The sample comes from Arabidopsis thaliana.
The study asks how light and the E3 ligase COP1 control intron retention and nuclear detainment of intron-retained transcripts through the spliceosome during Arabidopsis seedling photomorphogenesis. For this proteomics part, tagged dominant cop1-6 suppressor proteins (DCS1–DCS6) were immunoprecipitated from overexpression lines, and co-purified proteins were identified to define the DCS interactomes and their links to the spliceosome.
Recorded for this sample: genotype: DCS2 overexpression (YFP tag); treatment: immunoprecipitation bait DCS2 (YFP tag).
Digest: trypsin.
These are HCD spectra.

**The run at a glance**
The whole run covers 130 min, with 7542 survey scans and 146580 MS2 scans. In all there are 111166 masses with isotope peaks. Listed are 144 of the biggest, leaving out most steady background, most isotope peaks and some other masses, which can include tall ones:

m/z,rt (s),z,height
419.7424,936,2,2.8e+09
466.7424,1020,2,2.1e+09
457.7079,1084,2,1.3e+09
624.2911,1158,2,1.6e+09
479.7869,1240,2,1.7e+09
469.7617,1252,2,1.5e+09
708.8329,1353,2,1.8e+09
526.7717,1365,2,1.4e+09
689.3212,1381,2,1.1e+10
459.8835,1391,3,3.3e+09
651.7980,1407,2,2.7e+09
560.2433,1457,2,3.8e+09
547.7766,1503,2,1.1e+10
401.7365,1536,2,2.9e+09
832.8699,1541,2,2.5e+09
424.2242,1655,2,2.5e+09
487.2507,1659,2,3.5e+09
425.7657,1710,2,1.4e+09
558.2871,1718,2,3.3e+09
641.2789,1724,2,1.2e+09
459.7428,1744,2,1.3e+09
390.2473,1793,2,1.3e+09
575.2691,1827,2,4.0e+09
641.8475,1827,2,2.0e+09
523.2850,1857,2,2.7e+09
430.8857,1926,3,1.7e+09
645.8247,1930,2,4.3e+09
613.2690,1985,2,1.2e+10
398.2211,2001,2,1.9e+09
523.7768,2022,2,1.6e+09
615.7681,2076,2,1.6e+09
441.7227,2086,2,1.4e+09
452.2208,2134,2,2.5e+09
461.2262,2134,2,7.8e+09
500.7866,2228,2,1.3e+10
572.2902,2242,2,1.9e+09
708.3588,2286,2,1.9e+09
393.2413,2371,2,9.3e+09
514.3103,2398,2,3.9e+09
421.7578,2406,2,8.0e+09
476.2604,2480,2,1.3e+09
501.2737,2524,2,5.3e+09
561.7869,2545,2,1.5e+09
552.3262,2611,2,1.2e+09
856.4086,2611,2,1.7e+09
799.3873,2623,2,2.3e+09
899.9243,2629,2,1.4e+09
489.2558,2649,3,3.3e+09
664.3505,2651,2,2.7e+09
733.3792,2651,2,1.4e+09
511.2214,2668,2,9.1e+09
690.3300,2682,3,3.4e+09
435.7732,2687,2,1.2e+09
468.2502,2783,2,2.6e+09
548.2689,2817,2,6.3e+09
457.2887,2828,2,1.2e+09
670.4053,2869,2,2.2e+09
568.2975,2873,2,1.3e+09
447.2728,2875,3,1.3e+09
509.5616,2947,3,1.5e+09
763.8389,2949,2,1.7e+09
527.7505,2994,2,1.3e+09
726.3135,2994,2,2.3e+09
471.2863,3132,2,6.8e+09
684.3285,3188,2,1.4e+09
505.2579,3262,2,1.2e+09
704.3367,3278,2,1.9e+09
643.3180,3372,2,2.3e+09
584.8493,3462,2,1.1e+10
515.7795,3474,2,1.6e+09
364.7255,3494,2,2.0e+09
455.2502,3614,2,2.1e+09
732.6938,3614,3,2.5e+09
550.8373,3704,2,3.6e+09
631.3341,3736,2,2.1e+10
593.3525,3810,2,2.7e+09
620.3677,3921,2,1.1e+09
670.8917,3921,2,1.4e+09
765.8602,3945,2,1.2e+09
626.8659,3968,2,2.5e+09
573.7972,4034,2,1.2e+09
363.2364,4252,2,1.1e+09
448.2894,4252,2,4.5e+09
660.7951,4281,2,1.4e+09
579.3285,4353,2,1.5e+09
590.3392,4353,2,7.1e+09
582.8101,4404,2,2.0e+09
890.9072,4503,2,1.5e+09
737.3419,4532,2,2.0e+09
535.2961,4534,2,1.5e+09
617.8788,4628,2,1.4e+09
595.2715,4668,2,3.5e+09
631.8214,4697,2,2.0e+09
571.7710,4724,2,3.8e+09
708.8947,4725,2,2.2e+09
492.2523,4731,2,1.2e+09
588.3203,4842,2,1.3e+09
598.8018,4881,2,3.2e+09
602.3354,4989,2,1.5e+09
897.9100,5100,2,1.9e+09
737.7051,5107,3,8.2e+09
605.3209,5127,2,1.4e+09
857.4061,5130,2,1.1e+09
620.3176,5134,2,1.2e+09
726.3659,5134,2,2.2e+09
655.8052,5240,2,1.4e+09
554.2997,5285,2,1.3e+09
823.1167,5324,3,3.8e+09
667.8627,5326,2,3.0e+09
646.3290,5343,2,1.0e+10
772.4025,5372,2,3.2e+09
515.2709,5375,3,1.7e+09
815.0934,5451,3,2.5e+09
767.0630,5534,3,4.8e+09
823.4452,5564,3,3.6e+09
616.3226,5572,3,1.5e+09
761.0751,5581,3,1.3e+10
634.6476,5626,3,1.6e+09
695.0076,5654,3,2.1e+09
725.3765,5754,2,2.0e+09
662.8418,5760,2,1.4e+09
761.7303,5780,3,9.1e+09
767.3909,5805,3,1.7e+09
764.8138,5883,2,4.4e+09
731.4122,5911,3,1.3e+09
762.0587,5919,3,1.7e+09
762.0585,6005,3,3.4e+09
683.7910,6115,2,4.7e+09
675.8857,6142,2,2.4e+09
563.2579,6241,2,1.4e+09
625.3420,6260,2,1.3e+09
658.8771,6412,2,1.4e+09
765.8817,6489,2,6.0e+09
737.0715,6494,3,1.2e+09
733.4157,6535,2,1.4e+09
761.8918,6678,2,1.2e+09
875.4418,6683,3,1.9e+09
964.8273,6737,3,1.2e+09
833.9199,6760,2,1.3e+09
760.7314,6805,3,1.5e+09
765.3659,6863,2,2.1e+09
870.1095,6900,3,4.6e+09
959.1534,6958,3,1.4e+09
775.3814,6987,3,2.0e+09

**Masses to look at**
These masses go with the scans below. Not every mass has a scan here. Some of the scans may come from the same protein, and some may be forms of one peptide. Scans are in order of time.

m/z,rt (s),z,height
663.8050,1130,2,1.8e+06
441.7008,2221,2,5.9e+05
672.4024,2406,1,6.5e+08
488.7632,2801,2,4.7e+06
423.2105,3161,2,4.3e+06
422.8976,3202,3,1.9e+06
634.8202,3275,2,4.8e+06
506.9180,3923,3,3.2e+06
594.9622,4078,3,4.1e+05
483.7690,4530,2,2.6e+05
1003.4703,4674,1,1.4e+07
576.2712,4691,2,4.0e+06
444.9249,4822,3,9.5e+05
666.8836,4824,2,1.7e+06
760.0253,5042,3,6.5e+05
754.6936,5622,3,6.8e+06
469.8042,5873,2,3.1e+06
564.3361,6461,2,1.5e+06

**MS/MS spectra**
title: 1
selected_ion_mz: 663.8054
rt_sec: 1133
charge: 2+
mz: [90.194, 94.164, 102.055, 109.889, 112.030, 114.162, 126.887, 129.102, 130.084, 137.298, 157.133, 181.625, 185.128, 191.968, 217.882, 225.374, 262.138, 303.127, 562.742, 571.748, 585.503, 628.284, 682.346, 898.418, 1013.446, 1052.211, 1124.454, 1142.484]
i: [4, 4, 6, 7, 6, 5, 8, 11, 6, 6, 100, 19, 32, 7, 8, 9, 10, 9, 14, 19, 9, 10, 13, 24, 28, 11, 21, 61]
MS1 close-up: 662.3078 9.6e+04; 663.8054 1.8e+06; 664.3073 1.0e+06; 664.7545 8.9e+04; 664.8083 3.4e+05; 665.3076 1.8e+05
Rank 1: AIEDSEYKEDK 0.99
From: Protein arginine N-methyltransferase 1.1 (PRMT11, Q9SU94)
Fragment matches: 262.14 (y2+) | 682.35 (y5+) | 898.42 (y7+) | 1013.45 (y8+) | 1142.48 (y9+) | 571.75 (y9++) | 628.28 (y10++) | 185.13 (b2+) | 129.10 (y1-H2O+) | 130.08 (y1-NH3+) | 562.74 (y9-H2O++) | 157.13 (a2+) | 102.06 (immonium E)

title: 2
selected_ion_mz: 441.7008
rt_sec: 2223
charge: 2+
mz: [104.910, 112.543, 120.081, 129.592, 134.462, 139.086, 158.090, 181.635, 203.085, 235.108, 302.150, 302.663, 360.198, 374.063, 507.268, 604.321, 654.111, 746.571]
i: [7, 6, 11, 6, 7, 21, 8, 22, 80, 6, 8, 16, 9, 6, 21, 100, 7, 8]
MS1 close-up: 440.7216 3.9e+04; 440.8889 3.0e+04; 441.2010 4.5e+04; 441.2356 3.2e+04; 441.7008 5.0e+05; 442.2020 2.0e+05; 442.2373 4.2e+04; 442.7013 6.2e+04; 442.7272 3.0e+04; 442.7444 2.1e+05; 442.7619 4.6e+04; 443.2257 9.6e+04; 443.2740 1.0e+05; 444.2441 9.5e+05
Rank 1: MM[Oxidation]PFGAGR 0.45; or M[Oxidation]MPFGAGR 0.35
The fragments leave the site open.
From: hypothetical protein (AT9943_LOCUS4640, A0A7G2E431) (or a close relative), if the peptide is right
Fragment matches, assuming the first: 360.20 (y4+) | 507.27 (y5+) | 604.32 (y6+) | 302.66 (y6++) | 158.09 (y1-NH3+) | 302.15 (int(PFG)) | 120.08 (immonium F)

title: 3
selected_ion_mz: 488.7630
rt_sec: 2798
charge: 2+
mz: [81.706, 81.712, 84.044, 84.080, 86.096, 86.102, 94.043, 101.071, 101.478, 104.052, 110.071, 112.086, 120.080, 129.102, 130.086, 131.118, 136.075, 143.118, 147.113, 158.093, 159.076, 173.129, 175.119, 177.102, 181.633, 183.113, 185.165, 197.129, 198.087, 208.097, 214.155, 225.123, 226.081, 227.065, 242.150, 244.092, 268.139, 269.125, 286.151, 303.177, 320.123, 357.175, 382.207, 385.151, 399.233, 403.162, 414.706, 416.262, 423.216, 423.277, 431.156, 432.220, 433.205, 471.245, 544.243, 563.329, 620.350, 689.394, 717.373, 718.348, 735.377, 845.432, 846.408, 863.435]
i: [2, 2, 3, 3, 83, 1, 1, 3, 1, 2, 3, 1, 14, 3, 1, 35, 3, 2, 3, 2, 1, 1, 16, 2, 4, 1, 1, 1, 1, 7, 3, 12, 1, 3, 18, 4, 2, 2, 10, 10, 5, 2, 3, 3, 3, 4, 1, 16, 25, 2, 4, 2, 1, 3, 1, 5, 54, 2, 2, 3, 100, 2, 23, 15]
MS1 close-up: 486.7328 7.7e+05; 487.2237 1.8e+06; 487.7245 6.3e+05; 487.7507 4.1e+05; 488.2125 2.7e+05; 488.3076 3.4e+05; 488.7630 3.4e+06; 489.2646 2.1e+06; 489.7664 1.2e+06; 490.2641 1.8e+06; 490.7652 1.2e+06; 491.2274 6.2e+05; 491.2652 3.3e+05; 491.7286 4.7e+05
Rank 1: LQDGFLQR 0.99
From: Haloacid dehalogenase-like hydrolase (HAD) superfamily protein (At3g10970, F4J511)
Fragment matches: 175.12 (y1+) | 303.18 (y2+) | 416.26 (y3+) | 563.33 (y4+) | 620.35 (y5+) | 735.38 (y6+) | 863.44 (y7+) | 432.22 (y7++) | 242.15 (b2+) | 357.18 (b3+) | 158.09 (y1-NH3+) | 286.15 (y2-NH3+) | 399.23 (y3-NH3+) | 717.37 (y6-H2O+) | 718.35 (y6-NH3+) | 845.43 (y7-H2O+) | 846.41 (y7-NH3+) | 423.22 (y7-H2O++) | 225.12 (b2-NH3+) | 544.24 (b5-NH3+) | 214.16 (a2+) | 244.09 (int(QD)) | 320.12 (int(DGF)) | 433.21 (int(DGFL)) | 84.04 (immonium Q-NH3) | 86.10 (immonium L/I) | 101.07 (immonium Q) | 112.09 (immonium R-NH3) | 120.08 (immonium F)

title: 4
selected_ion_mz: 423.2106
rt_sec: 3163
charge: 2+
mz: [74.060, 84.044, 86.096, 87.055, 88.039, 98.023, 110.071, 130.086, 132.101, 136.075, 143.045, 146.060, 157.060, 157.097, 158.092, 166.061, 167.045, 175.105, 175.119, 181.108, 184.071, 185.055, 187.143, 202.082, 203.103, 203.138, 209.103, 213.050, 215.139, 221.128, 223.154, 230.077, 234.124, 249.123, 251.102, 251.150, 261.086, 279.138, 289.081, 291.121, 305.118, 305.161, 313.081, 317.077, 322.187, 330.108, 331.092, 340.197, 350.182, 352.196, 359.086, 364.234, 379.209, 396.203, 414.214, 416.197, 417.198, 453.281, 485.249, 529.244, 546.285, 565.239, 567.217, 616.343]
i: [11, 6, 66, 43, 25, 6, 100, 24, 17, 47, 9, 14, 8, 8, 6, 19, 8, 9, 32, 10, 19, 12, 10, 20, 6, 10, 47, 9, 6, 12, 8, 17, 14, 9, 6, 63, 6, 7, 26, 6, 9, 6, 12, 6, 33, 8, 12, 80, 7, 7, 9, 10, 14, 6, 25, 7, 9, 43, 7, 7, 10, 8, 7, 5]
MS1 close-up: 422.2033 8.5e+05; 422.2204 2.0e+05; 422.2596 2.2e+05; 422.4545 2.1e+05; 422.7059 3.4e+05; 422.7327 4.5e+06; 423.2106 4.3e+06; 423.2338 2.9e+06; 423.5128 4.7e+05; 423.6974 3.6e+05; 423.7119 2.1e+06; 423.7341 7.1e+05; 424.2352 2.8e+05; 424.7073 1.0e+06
Rank 1: NDYIHAL 0.98
From: Protein arginine N-methyltransferase 1.1 (PRMT11, Q9SU94)
Fragment matches: 132.10 (y1+) | 203.14 (y2+) | 340.20 (y3+) | 453.28 (y4+) | 616.34 (y5+) | 230.08 (b2+) | 322.19 (y3-H2O+) | 213.05 (b2-NH3+) | 87.06 (a1+) | 202.08 (a2+) | 181.11 (int(HA-CO)) | 209.10 (int(HA)) | 223.15 (int(IH-CO)) | 251.15 (int(IH)) | 414.21 (int(YIH)) | 485.25 (int(YIHA)) | 86.10 (immonium L/I) | 88.04 (immonium D) | 110.07 (immonium H) | 136.08 (immonium Y)

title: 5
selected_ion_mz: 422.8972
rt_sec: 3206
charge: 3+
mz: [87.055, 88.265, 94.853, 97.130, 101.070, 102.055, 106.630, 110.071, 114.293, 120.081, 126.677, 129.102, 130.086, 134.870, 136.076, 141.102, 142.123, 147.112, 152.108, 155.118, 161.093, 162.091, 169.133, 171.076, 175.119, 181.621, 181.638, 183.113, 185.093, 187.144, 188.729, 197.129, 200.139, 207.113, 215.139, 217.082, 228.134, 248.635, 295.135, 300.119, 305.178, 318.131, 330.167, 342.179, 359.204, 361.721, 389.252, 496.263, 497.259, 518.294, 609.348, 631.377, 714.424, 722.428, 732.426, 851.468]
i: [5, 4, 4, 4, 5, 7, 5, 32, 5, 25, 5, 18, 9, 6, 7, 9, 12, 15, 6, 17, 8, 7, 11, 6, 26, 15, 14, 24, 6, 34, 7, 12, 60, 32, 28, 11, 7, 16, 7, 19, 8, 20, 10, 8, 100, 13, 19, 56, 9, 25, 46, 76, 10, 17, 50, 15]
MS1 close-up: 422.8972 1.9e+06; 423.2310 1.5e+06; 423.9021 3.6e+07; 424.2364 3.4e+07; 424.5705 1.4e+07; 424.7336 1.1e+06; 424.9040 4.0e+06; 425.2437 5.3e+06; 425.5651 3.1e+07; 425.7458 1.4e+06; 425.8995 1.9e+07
Rank 1: NLTSEILHPSR 0.65; or NITSEILHPSR 0.30
I/L variants: identical fragment masses.
From: hypothetical protein (AT9943_LOCUS4640, A0A7G2E431)
Fragment matches, assuming the first: 175.12 (y1+) | 359.20 (y3+) | 496.26 (y4+) | 248.64 (y4++) | 609.35 (y5+) | 305.18 (y5++) | 722.43 (y6+) | 361.72 (y6++) | 851.47 (y7+) | 228.13 (b2+) | 342.18 (y3-NH3+) | 87.06 (a1+) | 200.14 (a2+) | 300.12 (int(TSE-H2O)) | 318.13 (int(TSE)) | 330.17 (int(SEI)) | 102.06 (immonium E) | 110.07 (immonium H)

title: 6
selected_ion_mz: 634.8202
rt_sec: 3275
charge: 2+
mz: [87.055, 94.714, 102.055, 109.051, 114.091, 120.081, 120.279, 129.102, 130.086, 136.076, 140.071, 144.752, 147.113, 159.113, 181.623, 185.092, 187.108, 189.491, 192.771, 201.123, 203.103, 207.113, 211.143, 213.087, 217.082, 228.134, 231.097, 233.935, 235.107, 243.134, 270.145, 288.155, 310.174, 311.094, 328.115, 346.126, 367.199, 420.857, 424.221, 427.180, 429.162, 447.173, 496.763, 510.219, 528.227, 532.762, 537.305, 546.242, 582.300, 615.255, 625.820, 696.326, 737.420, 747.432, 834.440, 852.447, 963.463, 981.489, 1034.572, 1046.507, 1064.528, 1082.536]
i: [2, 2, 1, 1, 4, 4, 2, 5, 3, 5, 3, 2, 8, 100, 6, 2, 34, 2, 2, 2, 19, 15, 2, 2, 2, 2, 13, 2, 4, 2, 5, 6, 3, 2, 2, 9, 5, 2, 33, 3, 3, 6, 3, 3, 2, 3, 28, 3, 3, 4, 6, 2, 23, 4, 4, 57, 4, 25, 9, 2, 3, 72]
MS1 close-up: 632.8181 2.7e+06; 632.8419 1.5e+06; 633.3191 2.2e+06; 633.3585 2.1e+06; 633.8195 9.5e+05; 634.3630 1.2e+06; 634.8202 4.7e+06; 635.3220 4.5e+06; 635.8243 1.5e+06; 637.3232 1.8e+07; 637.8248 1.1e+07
Rank 1: SVTEDTVLGGYK 0.99
From: hypothetical protein (AT9943_LOCUS4640, A0A7G2E431)
Fragment matches: 147.11 (y1+) | 310.17 (y2+) | 367.20 (y3+) | 424.22 (y4+) | 537.31 (y5+) | 737.42 (y7+) | 852.45 (y8+) | 981.49 (y9+) | 1082.54 (y10+) | 187.11 (b2+) | 288.16 (b3+) | 129.10 (y1-H2O+) | 130.09 (y1-NH3+) | 834.44 (y8-H2O+) | 1064.53 (y10-H2O+) | 532.76 (y10-H2O++) | 582.30 (y11-H2O++) | 270.15 (b3-H2O+) | 159.11 (a2+) | 625.82 (precursor-H2O++) | 201.12 (int(VT)) | 203.10 (int(TE-CO)) | 213.09 (int(TE-H2O)) | 217.08 (int(DT)) | 228.13 (int(LGG)) | 231.10 (int(TE)) | 328.12 (int(TED-H2O)) | 346.13 (int(TED)) | 447.17 (int(TEDT)) | 102.06 (immonium E) | 136.08 (immonium Y)

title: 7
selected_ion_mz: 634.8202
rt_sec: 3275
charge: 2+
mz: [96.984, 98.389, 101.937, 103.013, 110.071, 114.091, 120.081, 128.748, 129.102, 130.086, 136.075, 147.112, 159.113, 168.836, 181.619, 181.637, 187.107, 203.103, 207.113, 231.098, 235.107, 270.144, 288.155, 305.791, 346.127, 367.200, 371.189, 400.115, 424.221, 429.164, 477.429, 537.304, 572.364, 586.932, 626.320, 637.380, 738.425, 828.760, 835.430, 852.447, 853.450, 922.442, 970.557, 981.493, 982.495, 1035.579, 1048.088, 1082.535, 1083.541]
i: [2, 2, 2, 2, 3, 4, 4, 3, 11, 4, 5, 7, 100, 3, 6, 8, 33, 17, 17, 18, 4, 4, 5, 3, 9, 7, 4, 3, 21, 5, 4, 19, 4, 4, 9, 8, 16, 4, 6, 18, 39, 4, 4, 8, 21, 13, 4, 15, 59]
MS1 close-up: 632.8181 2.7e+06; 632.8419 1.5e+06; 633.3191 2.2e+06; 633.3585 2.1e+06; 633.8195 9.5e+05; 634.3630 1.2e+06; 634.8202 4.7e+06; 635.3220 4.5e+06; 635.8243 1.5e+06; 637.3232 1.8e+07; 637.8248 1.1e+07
The same precursor as scan 6 and at about the same time. Recurring here: that scan's b3+, y1+, y3+, y4+, y5+, y8+, y9+ and y10+.
Rank 1: SVTEDTVLGGYK 0.99
From: hypothetical protein (AT9943_LOCUS4640, A0A7G2E431)
Fragment matches: 147.11 (y1+) | 367.20 (y3+) | 424.22 (y4+) | 537.30 (y5+) | 852.45 (y8+) | 981.49 (y9+) | 1082.54 (y10+) | 187.11 (b2+) | 288.16 (b3+) | 129.10 (y1-H2O+) | 130.09 (y1-NH3+) | 835.43 (y8-NH3+) | 270.14 (b3-H2O+) | 159.11 (a2+) | 626.32 (precursor-NH3++) | 203.10 (int(TE-CO)) | 231.10 (int(TE)) | 346.13 (int(TED)) | 136.08 (immonium Y)

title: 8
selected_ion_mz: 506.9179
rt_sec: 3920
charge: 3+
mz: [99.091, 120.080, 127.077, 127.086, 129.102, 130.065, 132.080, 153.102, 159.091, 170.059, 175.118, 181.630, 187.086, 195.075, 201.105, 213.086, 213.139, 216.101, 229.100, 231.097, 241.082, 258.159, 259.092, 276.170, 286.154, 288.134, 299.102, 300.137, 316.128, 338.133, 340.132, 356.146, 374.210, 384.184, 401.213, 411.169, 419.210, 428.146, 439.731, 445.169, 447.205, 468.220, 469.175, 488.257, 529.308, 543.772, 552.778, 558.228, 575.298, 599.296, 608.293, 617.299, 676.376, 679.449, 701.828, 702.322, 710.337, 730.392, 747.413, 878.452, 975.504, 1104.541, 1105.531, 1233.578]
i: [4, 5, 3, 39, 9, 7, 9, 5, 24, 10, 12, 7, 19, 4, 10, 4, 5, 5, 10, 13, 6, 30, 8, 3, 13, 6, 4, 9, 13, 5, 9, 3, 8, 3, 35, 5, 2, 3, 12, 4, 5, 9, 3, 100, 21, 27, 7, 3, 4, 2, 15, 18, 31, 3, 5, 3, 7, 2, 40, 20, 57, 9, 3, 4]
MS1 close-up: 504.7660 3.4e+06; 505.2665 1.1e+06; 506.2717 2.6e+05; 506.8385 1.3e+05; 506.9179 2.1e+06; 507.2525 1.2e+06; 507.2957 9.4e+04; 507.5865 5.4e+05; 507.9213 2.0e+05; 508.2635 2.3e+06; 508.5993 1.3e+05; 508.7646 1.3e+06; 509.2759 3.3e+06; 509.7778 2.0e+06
Rank 1: VWEEPMAFKPER 0.99
From: hypothetical protein (AT9943_LOCUS4640, A0A7G2E431)
Fragment matches: 175.12 (y1+) | 401.21 (y3+) | 529.31 (y4+) | 676.38 (y5+) | 747.41 (y6+) | 374.21 (y6++) | 878.45 (y7+) | 439.73 (y7++) | 975.50 (y8+) | 488.26 (y8++) | 1104.54 (y9+) | 552.78 (y9++) | 1233.58 (y10+) | 617.30 (y10++) | 710.34 (y11++) | 286.15 (b2+) | 608.29 (b10++) | 384.18 (y3-NH3+) | 730.39 (y6-NH3+) | 543.77 (y9-H2O++) | 701.83 (y11-NH3++) | 599.30 (b10-H2O++) | 258.16 (a2+) | 201.11 (int(PM-CO)) | 229.10 (int(PM)) | 231.10 (int(EE-CO)) | 241.08 (int(EE-H2O)) | 259.09 (int(EE)) | 276.17 (int(FK)) | 288.13 (int(WE-CO)) | 300.14 (int(PMA)) | 316.13 (int(WE)) | 338.13 (int(EEP-H2O)) | 356.15 (int(EEP)) | 445.17 (int(WEE)) | 447.21 (int(PMAF)) | 575.30 (int(PMAFK)) | 120.08 (immonium F) | 159.09 (immonium W)

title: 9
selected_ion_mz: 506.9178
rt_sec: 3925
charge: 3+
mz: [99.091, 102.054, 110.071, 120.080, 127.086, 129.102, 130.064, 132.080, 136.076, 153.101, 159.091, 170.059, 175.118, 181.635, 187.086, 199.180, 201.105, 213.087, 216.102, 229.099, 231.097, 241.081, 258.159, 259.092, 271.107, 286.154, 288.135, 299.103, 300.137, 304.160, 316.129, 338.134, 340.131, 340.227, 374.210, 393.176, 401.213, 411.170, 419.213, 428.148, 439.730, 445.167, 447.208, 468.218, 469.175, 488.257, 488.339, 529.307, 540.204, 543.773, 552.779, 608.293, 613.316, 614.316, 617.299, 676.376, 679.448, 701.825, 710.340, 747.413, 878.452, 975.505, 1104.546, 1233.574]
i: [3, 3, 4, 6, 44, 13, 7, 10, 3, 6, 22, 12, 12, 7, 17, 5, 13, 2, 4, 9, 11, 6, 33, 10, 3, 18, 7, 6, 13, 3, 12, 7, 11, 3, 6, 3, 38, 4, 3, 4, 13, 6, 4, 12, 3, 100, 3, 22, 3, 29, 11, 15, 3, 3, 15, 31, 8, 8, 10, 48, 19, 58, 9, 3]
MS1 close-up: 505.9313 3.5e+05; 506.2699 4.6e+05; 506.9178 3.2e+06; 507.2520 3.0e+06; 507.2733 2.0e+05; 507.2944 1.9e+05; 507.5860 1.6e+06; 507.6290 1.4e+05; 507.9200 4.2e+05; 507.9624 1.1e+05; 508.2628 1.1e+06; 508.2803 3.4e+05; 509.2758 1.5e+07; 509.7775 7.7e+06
The same precursor as scan 8 and at about the same time. Shared peaks include that scan's y7+, y7++, y8+, y8++, y9+, y9++, y10++ and y11++.
Rank 1: VWEEPMAFKPER 0.99
From: hypothetical protein (AT9943_LOCUS4640, A0A7G2E431)
Fragment matches: 175.12 (y1+) | 304.16 (y2+) | 401.21 (y3+) | 529.31 (y4+) | 676.38 (y5+) | 747.41 (y6+) | 374.21 (y6++) | 878.45 (y7+) | 439.73 (y7++) | 975.51 (y8+) | 488.26 (y8++) | 1104.55 (y9+) | 552.78 (y9++) | 617.30 (y10++) | 710.34 (y11++) | 286.15 (b2+) | 608.29 (b10++) | 543.77 (y9-H2O++) | 701.83 (y11-NH3++) | 258.16 (a2+) | 201.11 (int(PM-CO)) | 229.10 (int(PM)) | 231.10 (int(EE-CO)) | 241.08 (int(EE-H2O)) | 259.09 (int(EE)) | 288.14 (int(WE-CO)) | 300.14 (int(PMA)) | 316.13 (int(WE)) | 445.17 (int(WEE)) | 102.05 (immonium E) | 120.08 (immonium F) | 159.09 (immonium W)

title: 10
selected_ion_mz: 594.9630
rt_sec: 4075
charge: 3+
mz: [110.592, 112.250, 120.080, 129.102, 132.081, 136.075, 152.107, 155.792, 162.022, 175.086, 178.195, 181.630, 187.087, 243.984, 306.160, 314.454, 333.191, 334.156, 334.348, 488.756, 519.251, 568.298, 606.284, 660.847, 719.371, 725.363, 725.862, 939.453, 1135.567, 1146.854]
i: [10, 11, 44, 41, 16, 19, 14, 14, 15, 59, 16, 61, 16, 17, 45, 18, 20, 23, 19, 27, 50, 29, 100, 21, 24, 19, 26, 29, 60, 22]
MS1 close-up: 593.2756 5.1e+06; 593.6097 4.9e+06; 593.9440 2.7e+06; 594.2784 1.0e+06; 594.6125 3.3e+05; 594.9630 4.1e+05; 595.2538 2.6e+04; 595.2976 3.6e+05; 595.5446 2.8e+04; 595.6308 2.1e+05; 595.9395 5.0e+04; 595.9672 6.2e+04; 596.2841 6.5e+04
Rank 1: FWEGKPVGYLSGEASR 0.99
From: Sphingoid long-chain bases kinase 2, mitochondrial (LCKB2, O82359)
Fragment matches: 333.19 (y3+) | 519.25 (y5+) | 606.28 (y6+) | 719.37 (y7+) | 939.45 (y9+) | 1135.57 (y11+) | 568.30 (y11++) | 660.85 (y13++) | 725.36 (y14++) | 334.16 (b2+) | 725.86 (b13++) | 306.16 (a2+) | 120.08 (immonium F) | 136.08 (immonium Y)

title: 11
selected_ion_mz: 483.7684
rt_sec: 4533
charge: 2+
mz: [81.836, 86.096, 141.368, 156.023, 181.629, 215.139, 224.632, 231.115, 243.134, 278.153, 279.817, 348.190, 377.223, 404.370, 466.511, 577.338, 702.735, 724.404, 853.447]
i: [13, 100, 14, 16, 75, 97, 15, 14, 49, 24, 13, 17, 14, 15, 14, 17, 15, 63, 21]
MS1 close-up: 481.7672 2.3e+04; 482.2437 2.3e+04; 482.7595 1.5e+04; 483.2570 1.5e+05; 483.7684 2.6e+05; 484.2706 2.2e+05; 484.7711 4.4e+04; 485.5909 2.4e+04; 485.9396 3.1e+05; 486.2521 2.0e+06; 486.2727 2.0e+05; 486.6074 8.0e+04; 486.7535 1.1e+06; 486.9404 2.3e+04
Rank 1: LEFTVVMK 0.50; or IEFTVVMK 0.50
I/L variants: identical fragment masses.
From: hypothetical protein (AT9943_LOCUS4640, A0A7G2E431) (or a close relative)
Fragment matches, assuming the first: 278.15 (y2+) | 377.22 (y3+) | 577.34 (y5+) | 724.40 (y6+) | 853.45 (y7+) | 243.13 (b2+) | 215.14 (a2+) | 231.12 (int(VM)) | 348.19 (int(FTV)) | 86.10 (immonium L/I)

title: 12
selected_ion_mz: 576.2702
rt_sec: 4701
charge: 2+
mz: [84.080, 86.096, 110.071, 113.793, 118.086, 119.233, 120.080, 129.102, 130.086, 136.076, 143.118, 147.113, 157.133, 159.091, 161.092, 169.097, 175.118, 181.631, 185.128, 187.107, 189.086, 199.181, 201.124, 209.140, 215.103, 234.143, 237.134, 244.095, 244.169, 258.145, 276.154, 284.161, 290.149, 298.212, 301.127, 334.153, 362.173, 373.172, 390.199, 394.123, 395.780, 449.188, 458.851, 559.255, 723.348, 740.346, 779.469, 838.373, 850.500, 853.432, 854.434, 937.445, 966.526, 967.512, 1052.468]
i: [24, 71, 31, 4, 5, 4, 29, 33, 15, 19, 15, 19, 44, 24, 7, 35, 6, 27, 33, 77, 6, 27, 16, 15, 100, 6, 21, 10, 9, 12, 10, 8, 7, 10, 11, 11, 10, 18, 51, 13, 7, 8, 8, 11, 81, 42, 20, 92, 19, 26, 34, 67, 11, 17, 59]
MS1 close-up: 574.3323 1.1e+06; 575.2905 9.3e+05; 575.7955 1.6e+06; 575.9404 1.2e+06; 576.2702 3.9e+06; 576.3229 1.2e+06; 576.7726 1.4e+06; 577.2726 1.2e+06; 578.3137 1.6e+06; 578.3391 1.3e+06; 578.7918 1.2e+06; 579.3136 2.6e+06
Rank 1: VDVDFWNEK 0.99
From: Haloacid dehalogenase-like hydrolase (HAD) superfamily protein (At3g10970, F4J511)
Fragment matches: 147.11 (y1+) | 276.15 (y2+) | 390.20 (y3+) | 723.35 (y5+) | 362.17 (y5++) | 838.37 (y6+) | 937.45 (y7+) | 1052.47 (y8+) | 215.10 (b2+) | 129.10 (y1-H2O+) | 130.09 (y1-NH3+) | 258.15 (y2-H2O+) | 373.17 (y3-NH3+) | 559.26 (y4-NH3+) | 187.11 (a2+) | 244.10 (int(NE)) | 301.13 (int(WN)) | 334.15 (int(FW)) | 84.08 (immonium K-NH3) | 120.08 (immonium F) | 159.09 (immonium W)

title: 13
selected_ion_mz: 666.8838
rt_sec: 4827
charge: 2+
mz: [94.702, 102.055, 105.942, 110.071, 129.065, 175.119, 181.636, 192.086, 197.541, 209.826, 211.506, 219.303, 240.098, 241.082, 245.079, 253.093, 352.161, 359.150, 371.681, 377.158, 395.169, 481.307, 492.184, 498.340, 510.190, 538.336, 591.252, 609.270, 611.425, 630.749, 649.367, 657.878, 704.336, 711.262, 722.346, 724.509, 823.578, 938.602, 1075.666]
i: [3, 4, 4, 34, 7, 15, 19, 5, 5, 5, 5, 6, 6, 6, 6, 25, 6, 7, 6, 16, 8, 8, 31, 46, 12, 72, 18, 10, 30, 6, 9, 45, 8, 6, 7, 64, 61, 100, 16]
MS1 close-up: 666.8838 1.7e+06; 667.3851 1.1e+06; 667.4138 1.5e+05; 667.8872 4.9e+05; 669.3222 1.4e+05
Rank 1: EQHDVLLPLIR 0.99
From: hypothetical protein (AT9943_LOCUS4640, A0A7G2E431)
Fragment matches: 175.12 (y1+) | 498.34 (y4+) | 611.43 (y5+) | 724.51 (y6+) | 823.58 (y7+) | 938.60 (y8+) | 1075.67 (y9+) | 538.34 (y9++) | 395.17 (b3+) | 510.19 (b4+) | 609.27 (b5+) | 722.35 (b6+) | 240.10 (b2-H2O+) | 241.08 (b2-NH3+) | 377.16 (b3-H2O+) | 492.18 (b4-H2O+) | 591.25 (b5-H2O+) | 704.34 (b6-H2O+) | 102.06 (a1+) | 657.88 (precursor-H2O++) | 253.09 (int(HD)) | 352.16 (int(HDV)) | 110.07 (immonium H)

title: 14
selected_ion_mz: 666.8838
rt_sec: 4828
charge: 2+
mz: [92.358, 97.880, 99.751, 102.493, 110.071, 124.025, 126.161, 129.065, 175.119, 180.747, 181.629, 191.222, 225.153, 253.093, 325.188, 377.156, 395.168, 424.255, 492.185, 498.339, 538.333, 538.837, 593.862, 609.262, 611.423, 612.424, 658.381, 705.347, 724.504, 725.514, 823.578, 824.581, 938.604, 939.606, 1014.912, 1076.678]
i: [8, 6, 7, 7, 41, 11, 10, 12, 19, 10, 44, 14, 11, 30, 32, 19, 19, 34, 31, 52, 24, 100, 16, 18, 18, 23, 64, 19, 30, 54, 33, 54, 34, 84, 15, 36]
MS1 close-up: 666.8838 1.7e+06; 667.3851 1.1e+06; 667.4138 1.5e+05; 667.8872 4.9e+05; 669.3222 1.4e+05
The same precursor as scan 13 and at about the same time. Shared peaks include that scan's b5+, y1+, y4+, y5+, y6+, y7+, y8+ and y9++.
Rank 1: EQHDVLLPLIR 0.99
From: hypothetical protein (AT9943_LOCUS4640, A0A7G2E431)
Fragment matches: 175.12 (y1+) | 498.34 (y4+) | 611.42 (y5+) | 724.50 (y6+) | 823.58 (y7+) | 938.60 (y8+) | 538.33 (y9++) | 395.17 (b3+) | 609.26 (b5+) | 377.16 (b3-H2O+) | 492.19 (b4-H2O+) | 253.09 (int(HD)) | 110.07 (immonium H)

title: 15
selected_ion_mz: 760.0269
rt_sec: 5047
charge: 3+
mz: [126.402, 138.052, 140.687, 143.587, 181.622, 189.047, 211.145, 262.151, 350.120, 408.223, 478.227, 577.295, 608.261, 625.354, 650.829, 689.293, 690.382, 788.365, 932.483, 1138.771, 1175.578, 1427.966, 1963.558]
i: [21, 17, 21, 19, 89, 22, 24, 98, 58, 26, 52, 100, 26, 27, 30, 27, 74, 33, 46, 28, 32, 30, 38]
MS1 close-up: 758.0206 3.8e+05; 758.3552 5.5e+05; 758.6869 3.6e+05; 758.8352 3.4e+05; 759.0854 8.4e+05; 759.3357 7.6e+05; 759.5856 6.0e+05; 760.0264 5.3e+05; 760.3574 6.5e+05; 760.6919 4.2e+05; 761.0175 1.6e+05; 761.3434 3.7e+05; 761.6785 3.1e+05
Rank 1: AMM[Oxidation]EPLVDTVDQNQIVTDSR 0.60; or AM[Oxidation]MEPLVDTVDQNQIVTDSR 0.30
The fragments leave the site open.
From: Protein arginine N-methyltransferase 1.1 (PRMT11, Q9SU94)
Fragment matches, assuming the first: 262.15 (y2+) | 478.23 (y4+) | 577.30 (y5+) | 690.38 (y6+) | 932.48 (y8+) | 1175.58 (y10+) | 350.12 (b3+) | 689.29 (b6+) | 788.37 (b7+) | 211.15 (int(PL)) | 625.35 (int(PLVDTV))

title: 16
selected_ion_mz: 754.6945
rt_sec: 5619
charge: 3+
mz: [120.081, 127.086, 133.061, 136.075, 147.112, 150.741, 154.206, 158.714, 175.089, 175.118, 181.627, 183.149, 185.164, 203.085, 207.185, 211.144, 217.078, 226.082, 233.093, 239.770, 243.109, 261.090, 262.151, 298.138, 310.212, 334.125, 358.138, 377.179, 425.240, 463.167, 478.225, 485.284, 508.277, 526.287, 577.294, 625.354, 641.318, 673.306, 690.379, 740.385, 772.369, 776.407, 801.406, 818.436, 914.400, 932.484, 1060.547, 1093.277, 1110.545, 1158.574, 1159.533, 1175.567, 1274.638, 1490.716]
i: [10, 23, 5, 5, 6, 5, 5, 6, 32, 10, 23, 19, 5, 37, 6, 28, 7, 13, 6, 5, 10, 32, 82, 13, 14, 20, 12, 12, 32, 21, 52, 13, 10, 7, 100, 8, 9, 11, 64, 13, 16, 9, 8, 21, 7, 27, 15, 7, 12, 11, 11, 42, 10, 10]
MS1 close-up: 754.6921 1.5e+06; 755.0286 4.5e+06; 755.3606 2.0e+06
Rank 1: AMMEPLVDTVDQNQIVTDSR 0.99
From: Protein arginine N-methyltransferase 1.1 (PRMT11, Q9SU94)
Fragment matches: 175.12 (y1+) | 262.15 (y2+) | 377.18 (y3+) | 478.23 (y4+) | 577.29 (y5+) | 690.38 (y6+) | 818.44 (y7+) | 932.48 (y8+) | 1060.55 (y9+) | 1175.57 (y10+) | 1274.64 (y11+) | 1490.72 (y13+) | 203.09 (b2+) | 334.13 (b3+) | 463.17 (b4+) | 673.31 (b6+) | 772.37 (b7+) | 801.41 (y7-NH3+) | 175.09 (a2+) | 183.15 (int(PL-CO)) | 211.14 (int(PL)) | 243.11 (int(QN)) | 261.09 (int(ME)) | 310.21 (int(PLV)) | 358.14 (int(DQN)) | 425.24 (int(PLVD)) | 526.29 (int(PLVDT)) | 625.35 (int(PLVDTV))

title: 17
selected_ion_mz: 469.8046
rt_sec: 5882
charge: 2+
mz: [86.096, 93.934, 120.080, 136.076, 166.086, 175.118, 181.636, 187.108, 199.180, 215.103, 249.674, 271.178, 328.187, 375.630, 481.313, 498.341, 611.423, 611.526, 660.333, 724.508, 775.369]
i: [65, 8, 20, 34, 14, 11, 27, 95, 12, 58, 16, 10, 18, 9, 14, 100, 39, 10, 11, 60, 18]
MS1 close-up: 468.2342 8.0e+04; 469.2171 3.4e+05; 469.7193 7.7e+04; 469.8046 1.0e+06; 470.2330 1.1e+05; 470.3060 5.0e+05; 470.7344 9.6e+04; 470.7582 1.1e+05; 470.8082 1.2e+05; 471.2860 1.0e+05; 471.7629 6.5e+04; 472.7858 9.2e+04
Compared with scan 13, the neutral mass is about 394.16 Da lighter. Recurring here: scan 13's y1+, y4+, y5+ and y6+. Shifted by that mass: that scan's b6+ to 328.19 (b3+ here).
Rank 1: DVLLPLIR 0.95
From: hypothetical protein (AT9943_LOCUS4640, A0A7G2E431)
Fragment matches: 175.12 (y1+) | 498.34 (y4+) | 249.67 (y4++) | 611.42 (y5+) | 724.51 (y6+) | 215.10 (b2+) | 328.19 (b3+) | 271.18 (y2-NH3+) | 481.31 (y4-NH3+) | 187.11 (a2+) | 86.10 (immonium L/I)

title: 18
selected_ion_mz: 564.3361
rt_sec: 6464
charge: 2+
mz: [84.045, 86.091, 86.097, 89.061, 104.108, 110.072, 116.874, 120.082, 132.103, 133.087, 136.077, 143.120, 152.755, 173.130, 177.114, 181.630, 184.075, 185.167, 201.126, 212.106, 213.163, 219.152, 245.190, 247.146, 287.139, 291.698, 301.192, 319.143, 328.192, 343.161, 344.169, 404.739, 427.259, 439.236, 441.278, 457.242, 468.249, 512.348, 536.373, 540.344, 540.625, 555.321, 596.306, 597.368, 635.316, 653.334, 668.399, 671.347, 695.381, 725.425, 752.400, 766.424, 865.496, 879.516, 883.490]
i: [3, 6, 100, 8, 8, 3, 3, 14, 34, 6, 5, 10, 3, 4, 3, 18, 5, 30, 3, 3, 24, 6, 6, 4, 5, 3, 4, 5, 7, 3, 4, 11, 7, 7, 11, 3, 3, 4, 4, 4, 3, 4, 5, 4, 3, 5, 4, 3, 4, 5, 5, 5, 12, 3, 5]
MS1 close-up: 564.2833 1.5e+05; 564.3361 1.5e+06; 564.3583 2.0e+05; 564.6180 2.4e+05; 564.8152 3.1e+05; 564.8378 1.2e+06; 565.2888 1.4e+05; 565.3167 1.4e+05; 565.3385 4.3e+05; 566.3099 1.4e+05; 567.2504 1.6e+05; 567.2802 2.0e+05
Rank 1: IVLDVGAGTGIL 0.99
From: Protein arginine N-methyltransferase 1.1 (PRMT11, Q9SU94) (or a close relative)
Fragment matches: 132.10 (y1+) | 245.19 (y2+) | 213.16 (b2+) | 441.28 (b4+) | 540.34 (b5+) | 597.37 (b6+) | 668.40 (b7+) | 725.43 (b8+) | 883.49 (b10+) | 865.50 (b10-H2O+) | 185.17 (a2+) | 512.35 (a5+) | 287.14 (int(GAGT)) | 328.19 (int(VLD)) | 427.26 (int(VLDV)) | 86.10 (immonium L/I)

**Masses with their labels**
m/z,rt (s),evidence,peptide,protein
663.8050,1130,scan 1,AIEDSEYKEDK,PRMT11
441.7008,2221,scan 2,MM[Oxidation]PFGAGR (only a guess),"hypothetical protein (A0A7G2E431) (or a close relative), if the peptide is right"
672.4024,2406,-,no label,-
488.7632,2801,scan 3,LQDGFLQR,Haloacid dehalogenase-like hydrolase (HAD) superfamily protein (F4J511)
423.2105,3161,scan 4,NDYIHAL,PRMT11
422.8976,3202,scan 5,NLTSEILHPSR (I or L uncertain),hypothetical protein (A0A7G2E431)
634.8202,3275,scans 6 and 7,SVTEDTVLGGYK,hypothetical protein (A0A7G2E431)
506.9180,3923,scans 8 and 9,VWEEPMAFKPER,hypothetical protein (A0A7G2E431)
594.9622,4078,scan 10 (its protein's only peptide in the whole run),FWEGKPVGYLSGEASR,LCKB2 (rests on one peptide)
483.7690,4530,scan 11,LEFTVVMK (I or L uncertain),hypothetical protein (A0A7G2E431) (or a close relative)
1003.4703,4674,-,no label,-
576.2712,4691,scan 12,VDVDFWNEK,Haloacid dehalogenase-like hydrolase (HAD) superfamily protein (F4J511)
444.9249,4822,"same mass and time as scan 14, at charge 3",EQHDVLLPLIR,hypothetical protein (A0A7G2E431)
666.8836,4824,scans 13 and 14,EQHDVLLPLIR,hypothetical protein (A0A7G2E431)
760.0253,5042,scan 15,AMM[Oxidation]EPLVDTVDQNQIVTDSR (site uncertain),PRMT11
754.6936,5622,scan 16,AMMEPLVDTVDQNQIVTDSR,PRMT11
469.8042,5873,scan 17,DVLLPLIR,hypothetical protein (A0A7G2E431)
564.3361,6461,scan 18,IVLDVGAGTGIL,PRMT11 (or a close relative)

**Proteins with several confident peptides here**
- Scans 1, 4, 15, 16 and 18: 4 peptides of Protein arginine N-methyltransferase 1.1 (PRMT11, Q9SU94). These scans cover residues 110-121, 221-231, 250-269 and 297-303 of its 390 residues. 1 of the peptides could also come from a close relative.
- Scans 3 and 12: 2 peptides of Haloacid dehalogenase-like hydrolase (HAD) superfamily protein (At3g10970, F4J511). These scans cover residues 96-112 of its 365 residues.
- Scans 5, 6, 7, 8, 9, 11, 13, 14 and 17: 6 peptides of hypothetical protein (AT9943_LOCUS4640, A0A7G2E431). These scans cover residues 134-144, 244-254, 385-396, 416-427 and 492-499 of its 1736 residues. 1 of the peptides could also come from a close relative. Scan 2 may belong here too.